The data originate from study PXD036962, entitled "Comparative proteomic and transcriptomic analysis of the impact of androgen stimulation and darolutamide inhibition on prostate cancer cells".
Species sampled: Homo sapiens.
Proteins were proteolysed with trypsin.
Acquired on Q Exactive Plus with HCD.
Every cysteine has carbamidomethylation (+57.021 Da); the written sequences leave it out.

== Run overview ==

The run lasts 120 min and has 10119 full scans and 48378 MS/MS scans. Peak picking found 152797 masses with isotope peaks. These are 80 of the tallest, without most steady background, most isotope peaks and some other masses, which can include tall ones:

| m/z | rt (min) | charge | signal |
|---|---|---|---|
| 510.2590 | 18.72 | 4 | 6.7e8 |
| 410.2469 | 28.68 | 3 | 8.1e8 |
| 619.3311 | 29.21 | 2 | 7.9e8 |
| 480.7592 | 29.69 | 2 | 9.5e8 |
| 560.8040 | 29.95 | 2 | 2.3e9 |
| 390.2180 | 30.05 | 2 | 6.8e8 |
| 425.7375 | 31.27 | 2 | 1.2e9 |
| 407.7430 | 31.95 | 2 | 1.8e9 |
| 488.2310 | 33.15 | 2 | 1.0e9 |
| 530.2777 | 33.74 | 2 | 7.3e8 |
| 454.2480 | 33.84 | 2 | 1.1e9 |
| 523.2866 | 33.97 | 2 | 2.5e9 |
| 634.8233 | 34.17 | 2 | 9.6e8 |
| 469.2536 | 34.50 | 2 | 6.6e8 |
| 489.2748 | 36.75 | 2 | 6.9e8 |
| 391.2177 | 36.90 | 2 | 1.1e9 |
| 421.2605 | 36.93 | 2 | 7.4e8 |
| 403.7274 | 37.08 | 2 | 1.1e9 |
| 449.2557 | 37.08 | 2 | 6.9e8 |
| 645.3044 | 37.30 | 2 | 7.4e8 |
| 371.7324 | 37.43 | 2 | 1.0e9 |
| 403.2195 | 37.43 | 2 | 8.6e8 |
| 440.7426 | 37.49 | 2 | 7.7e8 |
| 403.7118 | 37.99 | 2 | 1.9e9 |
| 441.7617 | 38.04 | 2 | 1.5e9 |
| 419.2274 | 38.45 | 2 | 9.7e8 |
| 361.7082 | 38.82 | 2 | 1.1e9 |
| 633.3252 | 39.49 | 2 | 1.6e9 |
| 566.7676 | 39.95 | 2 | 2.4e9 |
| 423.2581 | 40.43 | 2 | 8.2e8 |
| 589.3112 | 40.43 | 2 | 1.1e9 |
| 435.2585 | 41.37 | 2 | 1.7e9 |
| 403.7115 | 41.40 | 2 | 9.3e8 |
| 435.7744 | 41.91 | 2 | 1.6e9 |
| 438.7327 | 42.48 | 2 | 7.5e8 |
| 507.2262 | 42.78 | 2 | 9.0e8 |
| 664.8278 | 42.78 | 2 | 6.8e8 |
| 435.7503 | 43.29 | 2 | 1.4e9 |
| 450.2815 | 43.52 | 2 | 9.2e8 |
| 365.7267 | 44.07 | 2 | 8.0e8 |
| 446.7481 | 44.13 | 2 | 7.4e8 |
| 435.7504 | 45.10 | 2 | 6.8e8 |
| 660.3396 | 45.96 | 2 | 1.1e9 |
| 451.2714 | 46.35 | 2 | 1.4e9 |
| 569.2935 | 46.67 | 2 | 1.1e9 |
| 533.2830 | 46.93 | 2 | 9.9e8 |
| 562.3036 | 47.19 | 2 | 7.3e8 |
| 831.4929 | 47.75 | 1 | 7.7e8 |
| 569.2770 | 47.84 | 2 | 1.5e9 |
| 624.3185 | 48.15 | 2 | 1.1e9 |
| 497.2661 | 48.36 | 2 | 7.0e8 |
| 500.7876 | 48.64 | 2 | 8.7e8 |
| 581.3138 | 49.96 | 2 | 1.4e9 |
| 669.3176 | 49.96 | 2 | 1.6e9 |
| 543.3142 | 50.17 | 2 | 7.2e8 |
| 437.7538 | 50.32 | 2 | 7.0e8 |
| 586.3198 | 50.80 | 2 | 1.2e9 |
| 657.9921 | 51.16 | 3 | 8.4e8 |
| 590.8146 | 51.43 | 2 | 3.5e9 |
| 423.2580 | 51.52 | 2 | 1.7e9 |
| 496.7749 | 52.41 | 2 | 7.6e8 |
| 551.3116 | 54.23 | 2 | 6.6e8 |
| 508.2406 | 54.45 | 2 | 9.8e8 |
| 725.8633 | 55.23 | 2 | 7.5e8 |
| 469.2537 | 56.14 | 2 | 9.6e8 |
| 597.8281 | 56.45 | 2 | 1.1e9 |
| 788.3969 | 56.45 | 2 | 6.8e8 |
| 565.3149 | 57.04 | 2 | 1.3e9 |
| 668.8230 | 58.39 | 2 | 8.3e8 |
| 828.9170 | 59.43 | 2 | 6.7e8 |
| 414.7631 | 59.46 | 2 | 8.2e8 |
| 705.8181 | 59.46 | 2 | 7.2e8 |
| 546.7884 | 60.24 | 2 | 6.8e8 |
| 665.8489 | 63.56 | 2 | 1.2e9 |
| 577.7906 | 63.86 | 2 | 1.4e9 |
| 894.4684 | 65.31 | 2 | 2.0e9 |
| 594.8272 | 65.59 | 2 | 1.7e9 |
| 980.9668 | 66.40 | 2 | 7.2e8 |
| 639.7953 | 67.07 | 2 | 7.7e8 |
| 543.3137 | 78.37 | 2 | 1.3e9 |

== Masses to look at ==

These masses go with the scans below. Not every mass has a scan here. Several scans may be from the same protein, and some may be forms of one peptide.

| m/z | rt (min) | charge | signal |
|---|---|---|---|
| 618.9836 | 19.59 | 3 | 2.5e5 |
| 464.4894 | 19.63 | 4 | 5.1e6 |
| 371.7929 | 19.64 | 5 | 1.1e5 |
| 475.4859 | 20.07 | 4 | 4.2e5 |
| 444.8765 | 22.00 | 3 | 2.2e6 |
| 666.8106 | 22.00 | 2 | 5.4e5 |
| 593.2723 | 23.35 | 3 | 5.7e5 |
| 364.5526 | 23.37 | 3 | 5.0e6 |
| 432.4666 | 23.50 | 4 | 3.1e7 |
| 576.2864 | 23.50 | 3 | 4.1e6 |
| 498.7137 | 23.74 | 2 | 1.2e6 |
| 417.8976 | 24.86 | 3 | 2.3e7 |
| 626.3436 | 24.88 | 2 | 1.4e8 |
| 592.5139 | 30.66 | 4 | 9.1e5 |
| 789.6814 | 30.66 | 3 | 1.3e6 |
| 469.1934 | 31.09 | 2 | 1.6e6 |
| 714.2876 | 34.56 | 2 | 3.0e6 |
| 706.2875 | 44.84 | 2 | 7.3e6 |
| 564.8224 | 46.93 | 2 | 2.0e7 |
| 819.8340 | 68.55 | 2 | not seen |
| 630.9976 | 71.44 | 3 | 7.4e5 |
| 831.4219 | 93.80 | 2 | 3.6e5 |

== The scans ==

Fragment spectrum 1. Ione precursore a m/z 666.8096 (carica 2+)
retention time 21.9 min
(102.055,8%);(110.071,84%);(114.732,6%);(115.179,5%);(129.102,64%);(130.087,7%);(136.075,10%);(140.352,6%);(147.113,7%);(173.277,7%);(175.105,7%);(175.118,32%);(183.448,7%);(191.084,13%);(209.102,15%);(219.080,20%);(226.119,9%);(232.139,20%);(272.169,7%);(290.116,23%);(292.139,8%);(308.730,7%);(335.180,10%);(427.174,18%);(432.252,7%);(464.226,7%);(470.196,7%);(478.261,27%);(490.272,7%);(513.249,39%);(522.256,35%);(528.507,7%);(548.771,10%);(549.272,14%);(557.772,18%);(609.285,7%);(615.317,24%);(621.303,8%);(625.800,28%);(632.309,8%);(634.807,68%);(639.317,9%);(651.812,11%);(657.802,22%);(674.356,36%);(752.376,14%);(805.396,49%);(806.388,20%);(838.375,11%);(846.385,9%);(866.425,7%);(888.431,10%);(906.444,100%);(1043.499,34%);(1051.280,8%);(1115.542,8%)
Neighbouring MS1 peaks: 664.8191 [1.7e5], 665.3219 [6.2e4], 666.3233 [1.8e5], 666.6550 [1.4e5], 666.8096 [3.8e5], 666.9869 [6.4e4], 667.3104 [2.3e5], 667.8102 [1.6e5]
Identified fragments: 175.12 y1 +R, 232.14 y2 +G, 432.25 y4 +TV, 674.36 y7 +GNA, 805.40 y8 +M, 906.44 y9 +T, 1043.50 y10 +H, 522.26 y10²⁺, 557.77 y11²⁺ +A, 219.08 b2 +M(ox)A, 290.12 b3 +A, 427.17 b4 +H, 888.43 y9-H2O, 513.25 y10-H2O²⁺, 548.77 y11-H2O²⁺, 226.12 b3-CH4SO, 464.23 b5-CH4SO, 191.08 a2, 634.81 precursor-CH4SO²⁺, 657.80 precursor-H2O²⁺, 209.10 internal AH, 110.07 imm H, 549.27 y11-H2O²⁺ iso1
Suggested sequence: M(ox)AAHTMGNATVGR
Reliability: secure, 99%

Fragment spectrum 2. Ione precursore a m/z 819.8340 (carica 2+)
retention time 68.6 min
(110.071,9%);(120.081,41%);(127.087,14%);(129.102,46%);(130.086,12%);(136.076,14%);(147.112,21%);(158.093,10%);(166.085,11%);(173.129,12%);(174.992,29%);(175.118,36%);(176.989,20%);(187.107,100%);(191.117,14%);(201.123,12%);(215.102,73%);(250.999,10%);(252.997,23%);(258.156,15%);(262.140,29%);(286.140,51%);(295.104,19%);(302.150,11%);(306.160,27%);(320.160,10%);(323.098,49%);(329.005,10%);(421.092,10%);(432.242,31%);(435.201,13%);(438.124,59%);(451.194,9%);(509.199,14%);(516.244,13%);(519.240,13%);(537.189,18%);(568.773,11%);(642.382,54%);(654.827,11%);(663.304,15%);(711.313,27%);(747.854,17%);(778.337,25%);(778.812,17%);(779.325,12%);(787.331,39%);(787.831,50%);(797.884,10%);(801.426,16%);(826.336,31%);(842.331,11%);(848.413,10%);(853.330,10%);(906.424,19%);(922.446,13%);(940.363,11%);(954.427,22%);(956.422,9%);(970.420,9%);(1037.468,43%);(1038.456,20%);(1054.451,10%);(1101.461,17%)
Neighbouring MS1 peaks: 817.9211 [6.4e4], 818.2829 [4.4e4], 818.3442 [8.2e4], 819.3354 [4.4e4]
Identified fragments: no assignments
Suggested sequence: none found

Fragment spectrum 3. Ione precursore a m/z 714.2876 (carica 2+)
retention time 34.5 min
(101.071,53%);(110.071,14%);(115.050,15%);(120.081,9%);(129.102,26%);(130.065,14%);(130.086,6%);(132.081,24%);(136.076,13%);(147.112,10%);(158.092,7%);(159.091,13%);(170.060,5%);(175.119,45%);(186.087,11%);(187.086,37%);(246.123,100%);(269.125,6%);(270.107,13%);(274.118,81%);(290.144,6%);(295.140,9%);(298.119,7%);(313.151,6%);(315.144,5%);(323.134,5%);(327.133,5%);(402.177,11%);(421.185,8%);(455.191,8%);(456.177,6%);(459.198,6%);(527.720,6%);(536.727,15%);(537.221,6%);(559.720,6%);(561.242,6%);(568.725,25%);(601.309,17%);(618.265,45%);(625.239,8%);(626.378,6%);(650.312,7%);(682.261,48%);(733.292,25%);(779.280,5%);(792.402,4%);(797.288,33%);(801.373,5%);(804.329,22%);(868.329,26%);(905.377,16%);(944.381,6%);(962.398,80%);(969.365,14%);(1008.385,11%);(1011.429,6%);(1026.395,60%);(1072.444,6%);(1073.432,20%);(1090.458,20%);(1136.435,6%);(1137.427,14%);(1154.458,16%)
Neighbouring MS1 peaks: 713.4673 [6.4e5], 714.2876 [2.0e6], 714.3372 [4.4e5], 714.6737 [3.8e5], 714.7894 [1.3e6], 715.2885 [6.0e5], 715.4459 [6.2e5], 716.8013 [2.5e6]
Identified fragments: 175.12 y1 +R, 290.14 y2 +D, 421.19 y3 +M, 625.24 y5 +GM(ox), 682.26 y6 +G, 797.29 y7 +D, 868.33 y8 +A, 969.37 y9 +T, 1026.40 y10 +G, 1154.46 y11 +Q, 274.12 b2 +SW, 402.18 b3 +Q, 459.20 b4 +G, 158.09 y1-NH3, 561.24 y5-CH4SO, 618.27 y6-CH4SO, 733.29 y7-CH4SO, 779.28 y7-H2O, 804.33 y8-CH4SO, 905.38 y9-CH4SO, 962.40 y10-CH4SO, 1008.39 y10-H2O, 1090.46 y11-CH4SO, 1136.44 y11-H2O, 1137.43 y11-NH3, 568.73 y11-H2O²⁺, 246.12 a2, 115.05 internal GG, 186.09 internal QG, 315.14 internal WQ, 101.07 imm Q, 159.09 imm W
Suggested sequence: SWQGTADGGM(ox)MDR
Reliability: probable, 95%
Other candidates: SWQGTADGGMM(ox)DR [outside chance, 5%]

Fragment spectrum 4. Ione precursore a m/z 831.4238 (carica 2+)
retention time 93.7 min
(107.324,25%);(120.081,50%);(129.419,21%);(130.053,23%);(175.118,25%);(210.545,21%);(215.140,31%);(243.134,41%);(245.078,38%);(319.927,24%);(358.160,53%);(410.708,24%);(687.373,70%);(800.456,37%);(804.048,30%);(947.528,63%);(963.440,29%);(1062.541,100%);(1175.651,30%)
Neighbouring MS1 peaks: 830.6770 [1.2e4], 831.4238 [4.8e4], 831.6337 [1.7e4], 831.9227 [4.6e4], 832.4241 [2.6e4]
Identified fragments: 175.12 y1 +R, 687.37 y6, 800.46 y7 +L, 947.53 y8 +F, 1062.54 y9 +D, 1175.65 y10 +I, 243.13 b2 +LE, 358.16 b3 +D, 215.14 a2, 245.08 internal ED, 120.08 imm F
Suggested sequence: LEDEIDFLAQELAR
Reliability: secure, 99%

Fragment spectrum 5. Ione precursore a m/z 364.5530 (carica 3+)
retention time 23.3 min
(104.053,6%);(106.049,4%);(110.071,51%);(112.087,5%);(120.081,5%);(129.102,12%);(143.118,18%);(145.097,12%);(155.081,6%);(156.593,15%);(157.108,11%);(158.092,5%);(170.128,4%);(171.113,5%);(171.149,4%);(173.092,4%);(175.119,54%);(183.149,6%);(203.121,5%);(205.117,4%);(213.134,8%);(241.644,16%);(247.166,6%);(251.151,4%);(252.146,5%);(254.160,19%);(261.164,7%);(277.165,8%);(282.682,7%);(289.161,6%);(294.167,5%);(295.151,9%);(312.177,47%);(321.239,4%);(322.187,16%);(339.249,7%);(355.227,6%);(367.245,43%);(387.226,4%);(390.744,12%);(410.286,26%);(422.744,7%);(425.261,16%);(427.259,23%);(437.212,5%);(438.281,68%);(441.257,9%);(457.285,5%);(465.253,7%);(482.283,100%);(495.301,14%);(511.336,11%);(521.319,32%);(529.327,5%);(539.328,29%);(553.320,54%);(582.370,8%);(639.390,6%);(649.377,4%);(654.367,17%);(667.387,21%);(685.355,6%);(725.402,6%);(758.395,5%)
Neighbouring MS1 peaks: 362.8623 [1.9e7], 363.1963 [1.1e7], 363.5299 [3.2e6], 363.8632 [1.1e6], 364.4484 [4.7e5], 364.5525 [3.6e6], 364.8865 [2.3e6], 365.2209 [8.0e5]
Identified fragments: 175.12 y1 +R, 312.18 y2 +H, 156.59 y2²⁺, 425.26 y3 +L, 213.13 y3²⁺, 482.28 y4 +G, 241.64 y4²⁺, 553.32 y5 +A, 277.17 y5²⁺, 654.37 y6 +T, 725.40 y7 +A, 254.16 b2 +RP, 367.25 b3 +I, 438.28 b4 +A, 539.33 b5 +T, 667.39 b7 +AG, 157.11 y1-H2O, 158.09 y1-NH3, 294.17 y2-H2O, 295.15 y2-NH3, 465.25 y4-NH3, 521.32 b5-H2O, 261.16 b5-H2O²⁺, 649.38 b7-H2O, 339.25 a3, 410.29 a4, 511.34 a5, 639.39 a7, 143.12 internal GL-CO, 145.10 internal AT-CO, 155.08 internal AT-H2O, 171.11 internal GL, 173.09 internal AT, 251.15 internal LH, 110.07 imm H, 112.09 imm R-NH3
Suggested sequence: RPIATAGLHR
Reliability: secure, 99%

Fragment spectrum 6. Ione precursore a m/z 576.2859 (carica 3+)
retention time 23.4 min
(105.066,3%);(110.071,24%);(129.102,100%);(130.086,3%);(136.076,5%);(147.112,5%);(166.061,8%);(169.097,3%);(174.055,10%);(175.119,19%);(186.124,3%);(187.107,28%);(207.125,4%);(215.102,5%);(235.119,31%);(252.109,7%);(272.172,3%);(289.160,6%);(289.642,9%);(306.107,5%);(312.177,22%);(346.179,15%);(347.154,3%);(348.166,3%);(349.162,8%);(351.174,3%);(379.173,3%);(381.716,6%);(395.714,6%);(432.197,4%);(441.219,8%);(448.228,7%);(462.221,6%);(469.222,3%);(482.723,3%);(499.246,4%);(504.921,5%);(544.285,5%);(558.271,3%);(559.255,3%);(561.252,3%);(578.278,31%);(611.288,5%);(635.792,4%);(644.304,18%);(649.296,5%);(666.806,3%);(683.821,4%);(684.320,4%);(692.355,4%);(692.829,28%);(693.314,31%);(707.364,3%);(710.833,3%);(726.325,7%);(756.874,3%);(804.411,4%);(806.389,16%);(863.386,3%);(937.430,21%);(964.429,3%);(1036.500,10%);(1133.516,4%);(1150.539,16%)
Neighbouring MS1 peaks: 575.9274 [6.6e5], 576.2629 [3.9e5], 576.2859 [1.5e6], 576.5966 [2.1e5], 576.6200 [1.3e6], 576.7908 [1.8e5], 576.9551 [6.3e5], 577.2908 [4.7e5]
Identified fragments: 175.12 y1 +R, 312.18 y2 +H, 441.22 y3 +E, 578.28 y4 +H, 289.64 y4²⁺, 347.15 y5²⁺ +D, 806.39 y6 +I, 937.43 y7 +M, 469.22 y7²⁺, 1036.50 y8 +V, 1150.54 y9 +N, 644.30 y10²⁺ +H, 692.83 y11²⁺ +P, 462.22 y11³⁺, 756.87 y12²⁺ +K, 504.92 y12³⁺, 215.10 b2 +DV, 289.16 b5²⁺ +KPH, 346.18 b6²⁺ +N, 395.71 b7²⁺ +V, 561.25 y4-NH3, 1133.52 y9-NH3, 635.79 y10-NH3²⁺, 683.82 y11-H2O²⁺, 684.32 y11-NH3²⁺, 187.11 a2, 207.13 internal PH-CO, 235.12 internal PH, 252.11 internal HN, 349.16 internal PHN, 448.23 internal PHNV, 692.36 internal PHNVMI, 110.07 imm H
Suggested sequence: DVKPHNVMIDHEHR
Reliability: secure, 99%

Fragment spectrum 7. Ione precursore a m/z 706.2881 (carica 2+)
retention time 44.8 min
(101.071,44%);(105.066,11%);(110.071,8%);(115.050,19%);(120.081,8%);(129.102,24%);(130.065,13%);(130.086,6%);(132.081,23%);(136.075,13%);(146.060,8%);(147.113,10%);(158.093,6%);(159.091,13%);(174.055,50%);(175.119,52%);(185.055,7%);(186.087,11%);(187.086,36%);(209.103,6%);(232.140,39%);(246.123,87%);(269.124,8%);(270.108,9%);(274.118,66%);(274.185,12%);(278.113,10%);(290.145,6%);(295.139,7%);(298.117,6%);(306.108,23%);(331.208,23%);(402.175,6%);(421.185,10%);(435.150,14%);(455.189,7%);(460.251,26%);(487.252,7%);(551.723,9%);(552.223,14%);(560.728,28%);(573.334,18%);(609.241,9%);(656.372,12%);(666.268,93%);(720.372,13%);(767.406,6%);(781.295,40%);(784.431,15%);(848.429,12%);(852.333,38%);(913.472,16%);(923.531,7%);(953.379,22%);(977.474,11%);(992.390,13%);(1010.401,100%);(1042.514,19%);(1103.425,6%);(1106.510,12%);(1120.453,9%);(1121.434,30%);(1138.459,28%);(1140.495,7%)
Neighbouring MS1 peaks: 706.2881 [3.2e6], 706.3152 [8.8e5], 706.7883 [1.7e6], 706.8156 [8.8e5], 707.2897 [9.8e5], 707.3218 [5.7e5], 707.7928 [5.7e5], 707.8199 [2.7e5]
Against scan 3, the neutral mass is about 16.00 Da lighter. Shared peaks include that scan's b2, b3, y1, y2 and y3. Shifted by that mass: that scan's y5 to 609.24, y6 to 666.27, y7 to 781.30, y8 to 852.33, y9 to 953.38.
Identified fragments: 175.12 y1 +R, 290.15 y2 +D, 421.19 y3 +M, 552.22 y4 +M, 609.24 y5 +G, 666.27 y6 +G, 781.30 y7 +D, 852.33 y8 +A, 953.38 y9 +T, 1010.40 y10 +G, 1138.46 y11 +Q, 274.12 b2 +SW, 402.18 b3 +Q, 158.09 y1-NH3, 992.39 y10-H2O, 1120.45 y11-H2O, 1121.43 y11-NH3, 560.73 y11-H2O²⁺, 246.12 a2, 115.05 internal GG, 186.09 internal QG, 101.07 imm Q, 159.09 imm W
Suggested sequence: SWQGTADGGMMDR
Reliability: secure, 99%

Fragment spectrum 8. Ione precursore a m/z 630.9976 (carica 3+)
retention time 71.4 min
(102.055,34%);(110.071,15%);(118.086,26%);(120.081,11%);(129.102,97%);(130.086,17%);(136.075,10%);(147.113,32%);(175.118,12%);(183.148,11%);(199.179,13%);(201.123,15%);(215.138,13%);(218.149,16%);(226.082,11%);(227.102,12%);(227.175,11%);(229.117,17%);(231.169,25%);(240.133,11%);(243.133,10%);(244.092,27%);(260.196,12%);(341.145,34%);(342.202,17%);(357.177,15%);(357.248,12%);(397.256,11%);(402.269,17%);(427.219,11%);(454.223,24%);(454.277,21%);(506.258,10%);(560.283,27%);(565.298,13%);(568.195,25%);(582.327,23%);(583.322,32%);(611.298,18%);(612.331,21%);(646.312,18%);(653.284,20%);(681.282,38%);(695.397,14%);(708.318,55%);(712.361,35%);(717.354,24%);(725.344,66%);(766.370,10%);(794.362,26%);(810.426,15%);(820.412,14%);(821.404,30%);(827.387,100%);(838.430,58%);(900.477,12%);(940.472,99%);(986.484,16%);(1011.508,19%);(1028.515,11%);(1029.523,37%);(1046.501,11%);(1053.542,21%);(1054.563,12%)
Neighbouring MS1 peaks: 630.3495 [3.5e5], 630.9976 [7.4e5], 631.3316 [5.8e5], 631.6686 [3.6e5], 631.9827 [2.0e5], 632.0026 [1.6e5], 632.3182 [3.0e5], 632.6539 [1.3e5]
Identified fragments: 147.11 y1 +K, 260.20 y2 +I, 397.26 y3 +H, 454.28 y4 +G, 583.32 y5 +E, 712.36 y6 +E, 827.39 y7 +D, 940.47 y8 +L, 611.30 b5, 725.34 b6 +N, 838.43 b7 +I, 129.10 y1-H2O, 130.09 y1-NH3, 708.32 b6-NH3, 820.41 b7-H2O, 821.40 b7-NH3, 229.12 a2, 199.18 internal IL-CO, 226.08 internal EN-H2O, 227.10 internal PE, 227.18 internal IL, 244.09 internal EN, 341.15 internal PEN, 342.20 internal LLD, 357.18 internal ENI, 102.06 imm E, 110.07 imm H
Suggested sequence: (fo)-DLKPENILLDEEGHIK
Reliability: probable, 90%

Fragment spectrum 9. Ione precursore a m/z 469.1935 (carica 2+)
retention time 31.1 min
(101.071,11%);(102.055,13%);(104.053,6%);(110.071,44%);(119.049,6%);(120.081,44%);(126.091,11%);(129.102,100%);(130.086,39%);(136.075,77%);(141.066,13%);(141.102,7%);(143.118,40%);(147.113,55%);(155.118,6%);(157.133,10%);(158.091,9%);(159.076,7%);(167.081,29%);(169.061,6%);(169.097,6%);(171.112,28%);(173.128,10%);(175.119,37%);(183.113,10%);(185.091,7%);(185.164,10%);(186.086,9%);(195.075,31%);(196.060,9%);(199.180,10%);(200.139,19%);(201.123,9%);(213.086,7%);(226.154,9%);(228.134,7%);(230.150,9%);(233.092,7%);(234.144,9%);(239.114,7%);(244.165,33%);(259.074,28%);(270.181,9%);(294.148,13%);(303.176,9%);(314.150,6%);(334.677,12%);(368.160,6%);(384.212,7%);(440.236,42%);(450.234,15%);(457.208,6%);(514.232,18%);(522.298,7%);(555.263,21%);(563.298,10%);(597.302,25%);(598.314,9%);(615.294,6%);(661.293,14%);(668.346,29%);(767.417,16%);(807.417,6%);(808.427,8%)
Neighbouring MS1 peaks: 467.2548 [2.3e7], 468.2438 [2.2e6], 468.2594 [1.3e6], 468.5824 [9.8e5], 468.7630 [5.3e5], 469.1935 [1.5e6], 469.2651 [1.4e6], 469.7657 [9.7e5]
Identified fragments: 147.11 y1 +K, 294.15 y2 +M(ox), 457.21 y3 +Y, 514.23 y4 +G, 661.29 y5 +F, 129.10 y1-H2O, 130.09 y1-NH3, 230.15 y2-CH4SO, 450.23 y4-CH4SO, 597.30 y5-CH4SO, 213.09 b2-CH4SO, 259.07 b2-H2O, 102.06 a1, 368.16 internal FGY, 104.05 imm M, 120.08 imm F, 136.08 imm Y
Suggested sequence: EM(ox)FGYM(ox)K
Reliability: secure, 99%
Further peaks fit a co-eluting peptide: GLVLDHGAR, charge 2, m/z 469.26; its peaks: 171.11 b2, 175.12 y1, 270.18 b3, 303.18 y3, 440.24 y4, 555.26 y5, 668.35 y6, 767.42 y7

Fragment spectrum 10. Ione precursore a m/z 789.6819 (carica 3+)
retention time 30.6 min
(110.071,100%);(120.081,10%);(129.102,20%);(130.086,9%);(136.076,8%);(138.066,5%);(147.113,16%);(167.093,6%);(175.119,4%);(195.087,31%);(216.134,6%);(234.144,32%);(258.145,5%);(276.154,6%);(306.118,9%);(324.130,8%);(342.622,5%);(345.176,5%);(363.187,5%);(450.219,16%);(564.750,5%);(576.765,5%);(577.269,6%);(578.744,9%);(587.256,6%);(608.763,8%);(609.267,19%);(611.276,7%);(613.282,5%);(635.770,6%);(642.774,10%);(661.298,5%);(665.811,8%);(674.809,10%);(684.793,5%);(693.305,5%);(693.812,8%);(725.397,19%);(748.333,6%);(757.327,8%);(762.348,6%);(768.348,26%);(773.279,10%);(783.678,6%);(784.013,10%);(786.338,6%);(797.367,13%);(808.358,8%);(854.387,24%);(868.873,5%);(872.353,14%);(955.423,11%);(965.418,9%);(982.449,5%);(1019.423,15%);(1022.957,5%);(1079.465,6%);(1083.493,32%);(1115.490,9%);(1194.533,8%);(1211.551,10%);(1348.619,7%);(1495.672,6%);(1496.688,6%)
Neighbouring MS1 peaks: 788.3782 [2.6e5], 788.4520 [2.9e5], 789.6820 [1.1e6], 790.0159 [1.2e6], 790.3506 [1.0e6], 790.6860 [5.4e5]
Identified fragments: 147.11 y1 +K, 234.14 y2 +S, 363.19 y3 +E, 450.22 y4 +S, 613.28 y5 +Y, 797.37 y7 +PS, 854.39 y8 +G, 982.45 y9 +Q, 1083.49 y10 +T, 1211.55 y11 +Q, 1348.62 y12 +H, 674.81 y12²⁺, 1495.67 y13 +F, 1115.49 y21²⁺, 195.09 b2 +HG, 324.13 b3 +E, 872.35 b9, 1019.42 b10 +F, 578.74 b11²⁺ +H, 642.77 b12²⁺ +Q, 757.33 b14²⁺ +TQ, 129.10 y1-H2O, 130.09 y1-NH3, 216.13 y2-H2O, 345.18 y3-H2O, 965.42 y9-NH3, 1194.53 y11-NH3, 306.12 b3-H2O, 342.62 b7-H2O²⁺, 808.36 b9-CH4SO, 955.42 b10-CH4SO, 868.87 b17-H2O²⁺, 167.09 a2, 768.35 precursor-CH4SO³⁺, 783.68 precursor-H2O³⁺, 110.07 imm H, 120.08 imm F, 136.08 imm Y, 784.01 precursor-H2O³⁺ iso1, 1496.69 y13 iso1
Suggested sequence: HGESGSM(ox)AVFHQTQGPSYSESK
Reliability: secure, 99%

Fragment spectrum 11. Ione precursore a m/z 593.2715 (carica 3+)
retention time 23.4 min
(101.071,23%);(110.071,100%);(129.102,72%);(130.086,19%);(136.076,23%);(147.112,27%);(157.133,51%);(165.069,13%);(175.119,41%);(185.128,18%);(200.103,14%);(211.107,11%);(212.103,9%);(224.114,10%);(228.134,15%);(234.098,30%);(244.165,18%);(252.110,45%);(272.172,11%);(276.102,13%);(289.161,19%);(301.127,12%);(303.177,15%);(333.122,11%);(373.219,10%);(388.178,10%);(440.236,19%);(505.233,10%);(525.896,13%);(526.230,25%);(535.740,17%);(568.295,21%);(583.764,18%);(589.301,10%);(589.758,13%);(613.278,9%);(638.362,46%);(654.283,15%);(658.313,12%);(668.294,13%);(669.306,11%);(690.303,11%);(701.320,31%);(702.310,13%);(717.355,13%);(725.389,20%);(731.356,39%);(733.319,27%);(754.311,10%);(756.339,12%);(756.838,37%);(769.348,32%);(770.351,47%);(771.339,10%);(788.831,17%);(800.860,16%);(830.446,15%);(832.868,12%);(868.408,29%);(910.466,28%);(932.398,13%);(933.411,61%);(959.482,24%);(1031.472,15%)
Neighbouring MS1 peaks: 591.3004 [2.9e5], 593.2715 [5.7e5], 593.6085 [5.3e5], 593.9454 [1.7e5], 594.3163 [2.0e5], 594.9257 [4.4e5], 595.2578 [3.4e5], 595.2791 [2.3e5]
Identified fragments: 175.12 y1 +R, 303.18 y2 +Q, 440.24 y3 +H, 568.30 y4 +Q, 731.36 y5 +Y, 868.41 y6 +H, 1031.47 y7 +Y, 589.76 y8²⁺ +M(ox), 654.28 y9²⁺ +E, 733.32 y11²⁺ +SA, 832.87 y13²⁺ +AQ, 185.13 b2 +LA, 701.32 y11-CH4SO²⁺, 788.83 y12-NH3²⁺, 800.86 y13-CH4SO²⁺, 157.13 a2, 101.07 imm Q, 110.07 imm H, 136.08 imm Y
Suggested sequence: LAQSAEM(ox)YHYQHQR
Reliability: secure, 99%

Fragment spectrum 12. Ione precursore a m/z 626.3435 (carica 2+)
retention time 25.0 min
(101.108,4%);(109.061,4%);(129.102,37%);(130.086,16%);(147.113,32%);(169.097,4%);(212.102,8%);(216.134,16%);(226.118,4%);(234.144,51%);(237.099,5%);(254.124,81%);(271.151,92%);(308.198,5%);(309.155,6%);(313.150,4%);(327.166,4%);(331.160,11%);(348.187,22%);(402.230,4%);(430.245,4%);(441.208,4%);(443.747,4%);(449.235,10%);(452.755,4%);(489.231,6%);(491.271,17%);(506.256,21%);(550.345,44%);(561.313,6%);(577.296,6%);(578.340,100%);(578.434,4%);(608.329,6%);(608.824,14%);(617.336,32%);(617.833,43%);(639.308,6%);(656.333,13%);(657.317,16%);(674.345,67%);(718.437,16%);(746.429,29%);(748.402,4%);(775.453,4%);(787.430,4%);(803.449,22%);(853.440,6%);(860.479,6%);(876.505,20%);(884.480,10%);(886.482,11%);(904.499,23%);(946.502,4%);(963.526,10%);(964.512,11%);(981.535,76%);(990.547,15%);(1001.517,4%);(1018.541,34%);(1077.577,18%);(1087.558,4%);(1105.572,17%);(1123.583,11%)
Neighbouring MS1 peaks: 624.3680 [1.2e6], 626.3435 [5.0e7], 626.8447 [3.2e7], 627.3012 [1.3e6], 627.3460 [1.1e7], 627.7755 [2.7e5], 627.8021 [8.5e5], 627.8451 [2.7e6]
Identified fragments: 147.11 y1 +K, 234.14 y2 +S, 348.19 y3 +N, 449.24 y4 +T, 506.26 y5 +G, 577.30 y6 +A, 674.35 y7 +P, 787.43 y8 +L, 884.48 y9 +P, 981.54 y10 +P, 491.27 y10²⁺, 271.15 b2 +NR, 578.34 b5 +PPL, 746.43 b7 +PA, 803.45 b8 +G, 402.23 b8²⁺, 904.50 b9 +T, 452.76 b9²⁺, 1018.54 b10 +N, 1105.57 b11 +S, 129.10 y1-H2O, 130.09 y1-NH3, 216.13 y2-H2O, 331.16 y3-NH3, 489.23 y5-NH3, 656.33 y7-H2O, 657.32 y7-NH3, 963.53 y10-H2O, 964.51 y10-NH3, 254.12 b2-NH3, 561.31 b5-NH3, 886.48 b9-H2O, 443.75 b9-H2O²⁺, 1001.52 b10-NH3, 1087.56 b11-H2O, 550.35 a5, 718.44 a7, 775.45 a8, 876.51 a9, 990.55 a10, 1077.58 a11, 617.34 precursor-H2O²⁺, 617.83 precursor-NH3²⁺, 169.10 internal PA, 226.12 internal PAG, 308.20 internal PPL, 327.17 internal PAGT, 441.21 internal PAGTN, 101.11 imm K
Suggested sequence: NRPPLPAGTNSK
Reliability: secure, 99%

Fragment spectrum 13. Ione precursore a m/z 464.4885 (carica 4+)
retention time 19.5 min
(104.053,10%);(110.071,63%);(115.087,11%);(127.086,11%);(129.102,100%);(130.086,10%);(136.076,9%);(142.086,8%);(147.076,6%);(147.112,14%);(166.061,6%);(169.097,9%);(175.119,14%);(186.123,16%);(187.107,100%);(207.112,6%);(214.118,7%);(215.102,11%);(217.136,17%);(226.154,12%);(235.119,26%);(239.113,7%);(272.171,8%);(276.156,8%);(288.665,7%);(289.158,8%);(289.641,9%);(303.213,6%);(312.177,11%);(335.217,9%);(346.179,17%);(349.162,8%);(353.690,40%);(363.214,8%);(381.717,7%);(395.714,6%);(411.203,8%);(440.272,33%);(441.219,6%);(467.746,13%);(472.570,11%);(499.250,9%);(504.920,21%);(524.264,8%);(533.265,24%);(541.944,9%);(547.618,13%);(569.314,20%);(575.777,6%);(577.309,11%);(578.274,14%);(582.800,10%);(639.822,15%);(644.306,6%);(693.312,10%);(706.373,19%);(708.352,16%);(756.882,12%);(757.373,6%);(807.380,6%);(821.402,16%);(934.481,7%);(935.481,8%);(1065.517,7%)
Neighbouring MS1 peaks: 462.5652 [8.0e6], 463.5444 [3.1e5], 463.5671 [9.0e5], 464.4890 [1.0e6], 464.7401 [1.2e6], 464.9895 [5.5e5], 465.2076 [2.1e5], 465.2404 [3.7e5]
Against scan 6, the neutral mass is about 128.09 Da heavier. Recurring here: scan 6's b2, b5²⁺, b6²⁺ and b7²⁺. Moved by the same mass, divided by the ion's charge: that scan's y1 to 303.21 (y2 here), y2 to 440.27 (y3 here), y3 to 569.31 (y4 here), y4 to 706.37 (y5 here), y4²⁺ to 353.69 (y5²⁺ here).
Identified fragments: 147.11 y1 +K, 303.21 y2 +R, 440.27 y3 +H, 569.31 y4 +E, 706.37 y5 +H, 353.69 y5²⁺, 821.40 y6 +D, 411.20 y6²⁺, 934.48 y7 +I, 467.75 y7²⁺, 1065.52 y8 +M, 533.27 y8²⁺, 582.80 y9²⁺ +V, 639.82 y10²⁺ +N, 756.88 y12²⁺ +PH, 504.92 y12³⁺, 547.62 y13³⁺ +K, 215.10 b2 +DV, 577.31 b5 +KPH, 289.16 b5²⁺, 346.18 b6²⁺ +N, 395.71 b7²⁺ +V, 129.10 y1-H2O, 130.09 y1-NH3, 276.16 y4-H2O²⁺, 524.26 y8-H2O²⁺, 187.11 a2, 186.12 internal NV-CO, 214.12 internal NV, 226.15 internal KP, 235.12 internal PH, 349.16 internal PHN, 363.21 internal KPH, 104.05 imm M, 110.07 imm H
Suggested sequence: DVKPHNVMIDHEHRK
Reliability: secure, 99%

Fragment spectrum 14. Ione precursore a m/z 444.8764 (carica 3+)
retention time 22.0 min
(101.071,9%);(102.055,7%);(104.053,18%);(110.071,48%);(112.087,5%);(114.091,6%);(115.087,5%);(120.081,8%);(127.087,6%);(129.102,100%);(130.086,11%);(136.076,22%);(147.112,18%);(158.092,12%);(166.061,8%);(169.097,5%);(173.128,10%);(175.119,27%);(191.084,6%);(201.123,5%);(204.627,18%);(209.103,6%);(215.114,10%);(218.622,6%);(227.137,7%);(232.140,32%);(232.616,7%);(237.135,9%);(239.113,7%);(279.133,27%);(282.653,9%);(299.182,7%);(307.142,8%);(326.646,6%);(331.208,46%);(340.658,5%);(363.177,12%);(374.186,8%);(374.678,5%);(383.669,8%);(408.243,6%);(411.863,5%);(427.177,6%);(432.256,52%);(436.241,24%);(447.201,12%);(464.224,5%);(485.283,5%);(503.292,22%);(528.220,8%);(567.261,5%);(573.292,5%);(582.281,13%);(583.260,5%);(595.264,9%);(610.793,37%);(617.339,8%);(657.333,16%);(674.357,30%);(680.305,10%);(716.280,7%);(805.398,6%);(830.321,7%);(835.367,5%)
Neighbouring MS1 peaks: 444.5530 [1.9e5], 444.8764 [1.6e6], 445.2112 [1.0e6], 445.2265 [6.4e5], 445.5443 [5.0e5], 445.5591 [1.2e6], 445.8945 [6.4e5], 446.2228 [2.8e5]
Same neutral mass as scan 1, in a different charge state and at about the same time. Shared peaks include scan 1's b4, y1, y2, y4, y7 and y8.
Identified fragments: 175.12 y1 +R, 232.14 y2 +G, 331.21 y3 +V, 432.26 y4 +T, 503.29 y5 +A, 617.34 y6 +N, 674.36 y7 +G, 805.40 y8 +M, 427.18 b4, 528.22 b5 +T, 716.28 b7 +MG, 830.32 b8 +N, 158.09 y1-NH3, 215.11 y2-NH3, 485.28 y5-H2O, 657.33 y7-NH3, 363.18 b4-CH4SO, 464.22 b5-CH4SO, 595.26 b6-CH4SO, 191.08 a2, 173.13 internal TV-CO, 201.12 internal TV, 209.10 internal AH, 239.11 internal HT, 104.05 imm M, 110.07 imm H, 112.09 imm R-NH3
Suggested sequence: M(ox)AAHTMGNATVGR
Reliability: secure, 98%

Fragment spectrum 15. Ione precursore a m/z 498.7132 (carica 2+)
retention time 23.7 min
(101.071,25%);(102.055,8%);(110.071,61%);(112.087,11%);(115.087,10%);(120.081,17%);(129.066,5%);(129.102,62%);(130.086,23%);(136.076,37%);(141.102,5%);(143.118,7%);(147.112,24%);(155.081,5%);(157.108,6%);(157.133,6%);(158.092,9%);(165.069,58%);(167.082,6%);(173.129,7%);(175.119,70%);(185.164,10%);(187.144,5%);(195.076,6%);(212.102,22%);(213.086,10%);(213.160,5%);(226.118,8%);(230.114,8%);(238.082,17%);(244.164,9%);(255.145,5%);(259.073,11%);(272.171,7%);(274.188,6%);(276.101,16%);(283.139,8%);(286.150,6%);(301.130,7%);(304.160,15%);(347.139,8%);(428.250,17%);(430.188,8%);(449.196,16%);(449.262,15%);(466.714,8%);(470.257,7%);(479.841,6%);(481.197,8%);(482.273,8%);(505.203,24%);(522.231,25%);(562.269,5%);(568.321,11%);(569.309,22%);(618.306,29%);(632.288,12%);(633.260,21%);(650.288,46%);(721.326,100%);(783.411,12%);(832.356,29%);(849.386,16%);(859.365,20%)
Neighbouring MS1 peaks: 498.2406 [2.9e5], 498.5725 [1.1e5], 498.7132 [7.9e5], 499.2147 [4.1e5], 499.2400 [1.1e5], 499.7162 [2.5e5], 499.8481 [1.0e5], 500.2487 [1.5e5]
Identified fragments: 175.12 y1 +R, 304.16 y2 +E, 522.23 y3 +W(diox), 650.29 y4 +Q, 721.33 y5 +A, 849.39 y6 +Q, 276.10 b2 +M(ox)Q, 347.14 b3 +A, 157.11 y1-H2O, 158.09 y1-NH3, 286.15 y2-H2O, 505.20 y3-NH3, 633.26 y4-NH3, 832.36 y6-NH3, 212.10 b2-CH4SO, 259.07 b2-NH3, 283.14 b3-CH4SO, 466.71 precursor-CH4SO²⁺, 101.07 imm Q, 102.06 imm E, 112.09 imm R-NH3
Suggested sequence: M(ox)QAQW(diox)ER
Reliability: probable, 90%

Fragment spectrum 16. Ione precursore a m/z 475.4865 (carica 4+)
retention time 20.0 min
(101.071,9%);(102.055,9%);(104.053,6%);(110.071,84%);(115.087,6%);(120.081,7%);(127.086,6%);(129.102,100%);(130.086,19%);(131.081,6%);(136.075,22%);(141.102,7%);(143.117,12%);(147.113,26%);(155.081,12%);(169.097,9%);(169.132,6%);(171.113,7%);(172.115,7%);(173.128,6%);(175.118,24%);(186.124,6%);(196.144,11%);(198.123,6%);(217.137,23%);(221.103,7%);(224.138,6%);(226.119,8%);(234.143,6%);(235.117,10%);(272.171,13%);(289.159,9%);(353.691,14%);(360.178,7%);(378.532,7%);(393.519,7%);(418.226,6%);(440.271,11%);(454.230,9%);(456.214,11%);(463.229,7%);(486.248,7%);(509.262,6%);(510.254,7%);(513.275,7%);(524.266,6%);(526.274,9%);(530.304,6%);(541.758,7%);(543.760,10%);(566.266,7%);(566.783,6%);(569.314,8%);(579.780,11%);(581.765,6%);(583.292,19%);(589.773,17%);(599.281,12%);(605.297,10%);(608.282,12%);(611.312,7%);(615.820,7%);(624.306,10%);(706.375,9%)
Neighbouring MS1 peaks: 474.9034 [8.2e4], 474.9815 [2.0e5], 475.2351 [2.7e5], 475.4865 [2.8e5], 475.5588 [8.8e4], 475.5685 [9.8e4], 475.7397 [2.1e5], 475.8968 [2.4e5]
Against scan 13, this peptide measures about 43.99 Da heavier. Recurring here: scan 13's y1, y3, y4, y5 and y5²⁺.
Identified fragments: 147.11 y1 +K, 440.27 y3 +HR, 569.31 y4 +E, 706.38 y5 +H, 353.69 y5²⁺, 510.25 y12³⁺, 605.30 b5, 360.18 b6²⁺ +N, 129.10 y1-H2O, 130.09 y1-NH3, 102.06 imm E, 104.05 imm M, 110.07 imm H
Suggested sequence: (fo)-DVKPHNVM(ox)IDHEHRK
Reliability: favoured, 80%

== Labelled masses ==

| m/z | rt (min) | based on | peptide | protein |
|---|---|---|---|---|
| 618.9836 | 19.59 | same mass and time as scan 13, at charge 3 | DVKPHNVMIDHEHRK | CSNK2A1 (or a close relative) |
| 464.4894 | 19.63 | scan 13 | DVKPHNVMIDHEHRK | CSNK2A1 (or a close relative) |
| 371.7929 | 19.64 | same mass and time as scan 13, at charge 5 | DVKPHNVMIDHEHRK | CSNK2A1 (or a close relative) |
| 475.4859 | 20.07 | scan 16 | (fo)-DVKPHNVM(ox)IDHEHRK (uncertain) | CSNK2A1 (or a close relative), if the peptide is right |
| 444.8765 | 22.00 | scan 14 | M(ox)AAHTMGNATVGR | TMPO |
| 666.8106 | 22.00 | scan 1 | M(ox)AAHTMGNATVGR | TMPO |
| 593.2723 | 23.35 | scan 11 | LAQSAEM(ox)YHYQHQR | NPDC1 |
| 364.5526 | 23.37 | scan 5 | RPIATAGLHR | NDUFC2 (or a close relative) |
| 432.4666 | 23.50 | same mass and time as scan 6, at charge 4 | DVKPHNVMIDHEHR | CSNK2A1 (or a close relative) |
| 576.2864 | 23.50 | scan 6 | DVKPHNVMIDHEHR | CSNK2A1 (or a close relative) |
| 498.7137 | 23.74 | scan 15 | M(ox)QAQW(diox)ER | SAFB |
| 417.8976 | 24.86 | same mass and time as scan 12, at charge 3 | NRPPLPAGTNSK | TMPO |
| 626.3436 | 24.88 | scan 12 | NRPPLPAGTNSK | TMPO |
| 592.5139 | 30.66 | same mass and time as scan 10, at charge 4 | HGESGSM(ox)AVFHQTQGPSYSESK | PVR |
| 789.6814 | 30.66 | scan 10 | HGESGSM(ox)AVFHQTQGPSYSESK | PVR |
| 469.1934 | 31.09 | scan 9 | EM(ox)FGYM(ox)K | NDUFC2 (or a close relative) |
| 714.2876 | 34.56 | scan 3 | SWQGTADGGM(ox)MDR (site uncertain) | SAFB |
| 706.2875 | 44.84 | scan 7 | SWQGTADGGMMDR | SAFB |
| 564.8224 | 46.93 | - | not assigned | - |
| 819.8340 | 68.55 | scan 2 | not assigned | - |
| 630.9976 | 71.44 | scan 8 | (fo)-DLKPENILLDEEGHIK | RPS6KA3 (or a close relative) |
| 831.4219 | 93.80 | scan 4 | LEDEIDFLAQELAR | NPDC1 |

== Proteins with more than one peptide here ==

- Scans 1, 12 and 14: 2 peptides of Lamina-associated polypeptide 2, isoform alpha (TMPO, P42166). These scans cover residues 49-60 and 638-650 of its 694 residues.
- Scans 3, 7 and 15: 2 peptides of Scaffold attachment factor B1 (SAFB, Q15424). These scans cover residues 633-639 and 832-844 of its 915 residues.
- Scans 4 and 11: 2 peptides of Neural proliferation differentiation and control protein 1 (NPDC1, Q9NQX5). These scans cover residues 95-108 and 242-255 of its 325 residues.
- Scans 5 and 9: 2 peptides of NADH dehydrogenase [ubiquinone] 1 subunit C2 (NDUFC2, O95298). These scans cover residues 50-59 and 88-94 of its 119 residues. Each could also come from a close relative.
- Scans 6 and 13: 2 peptides of Casein kinase II subunit alpha (CSNK2A1, P68400). These scans cover residues 156-170 of its 391 residues. Each could also come from a close relative. Scan 16 may belong here too.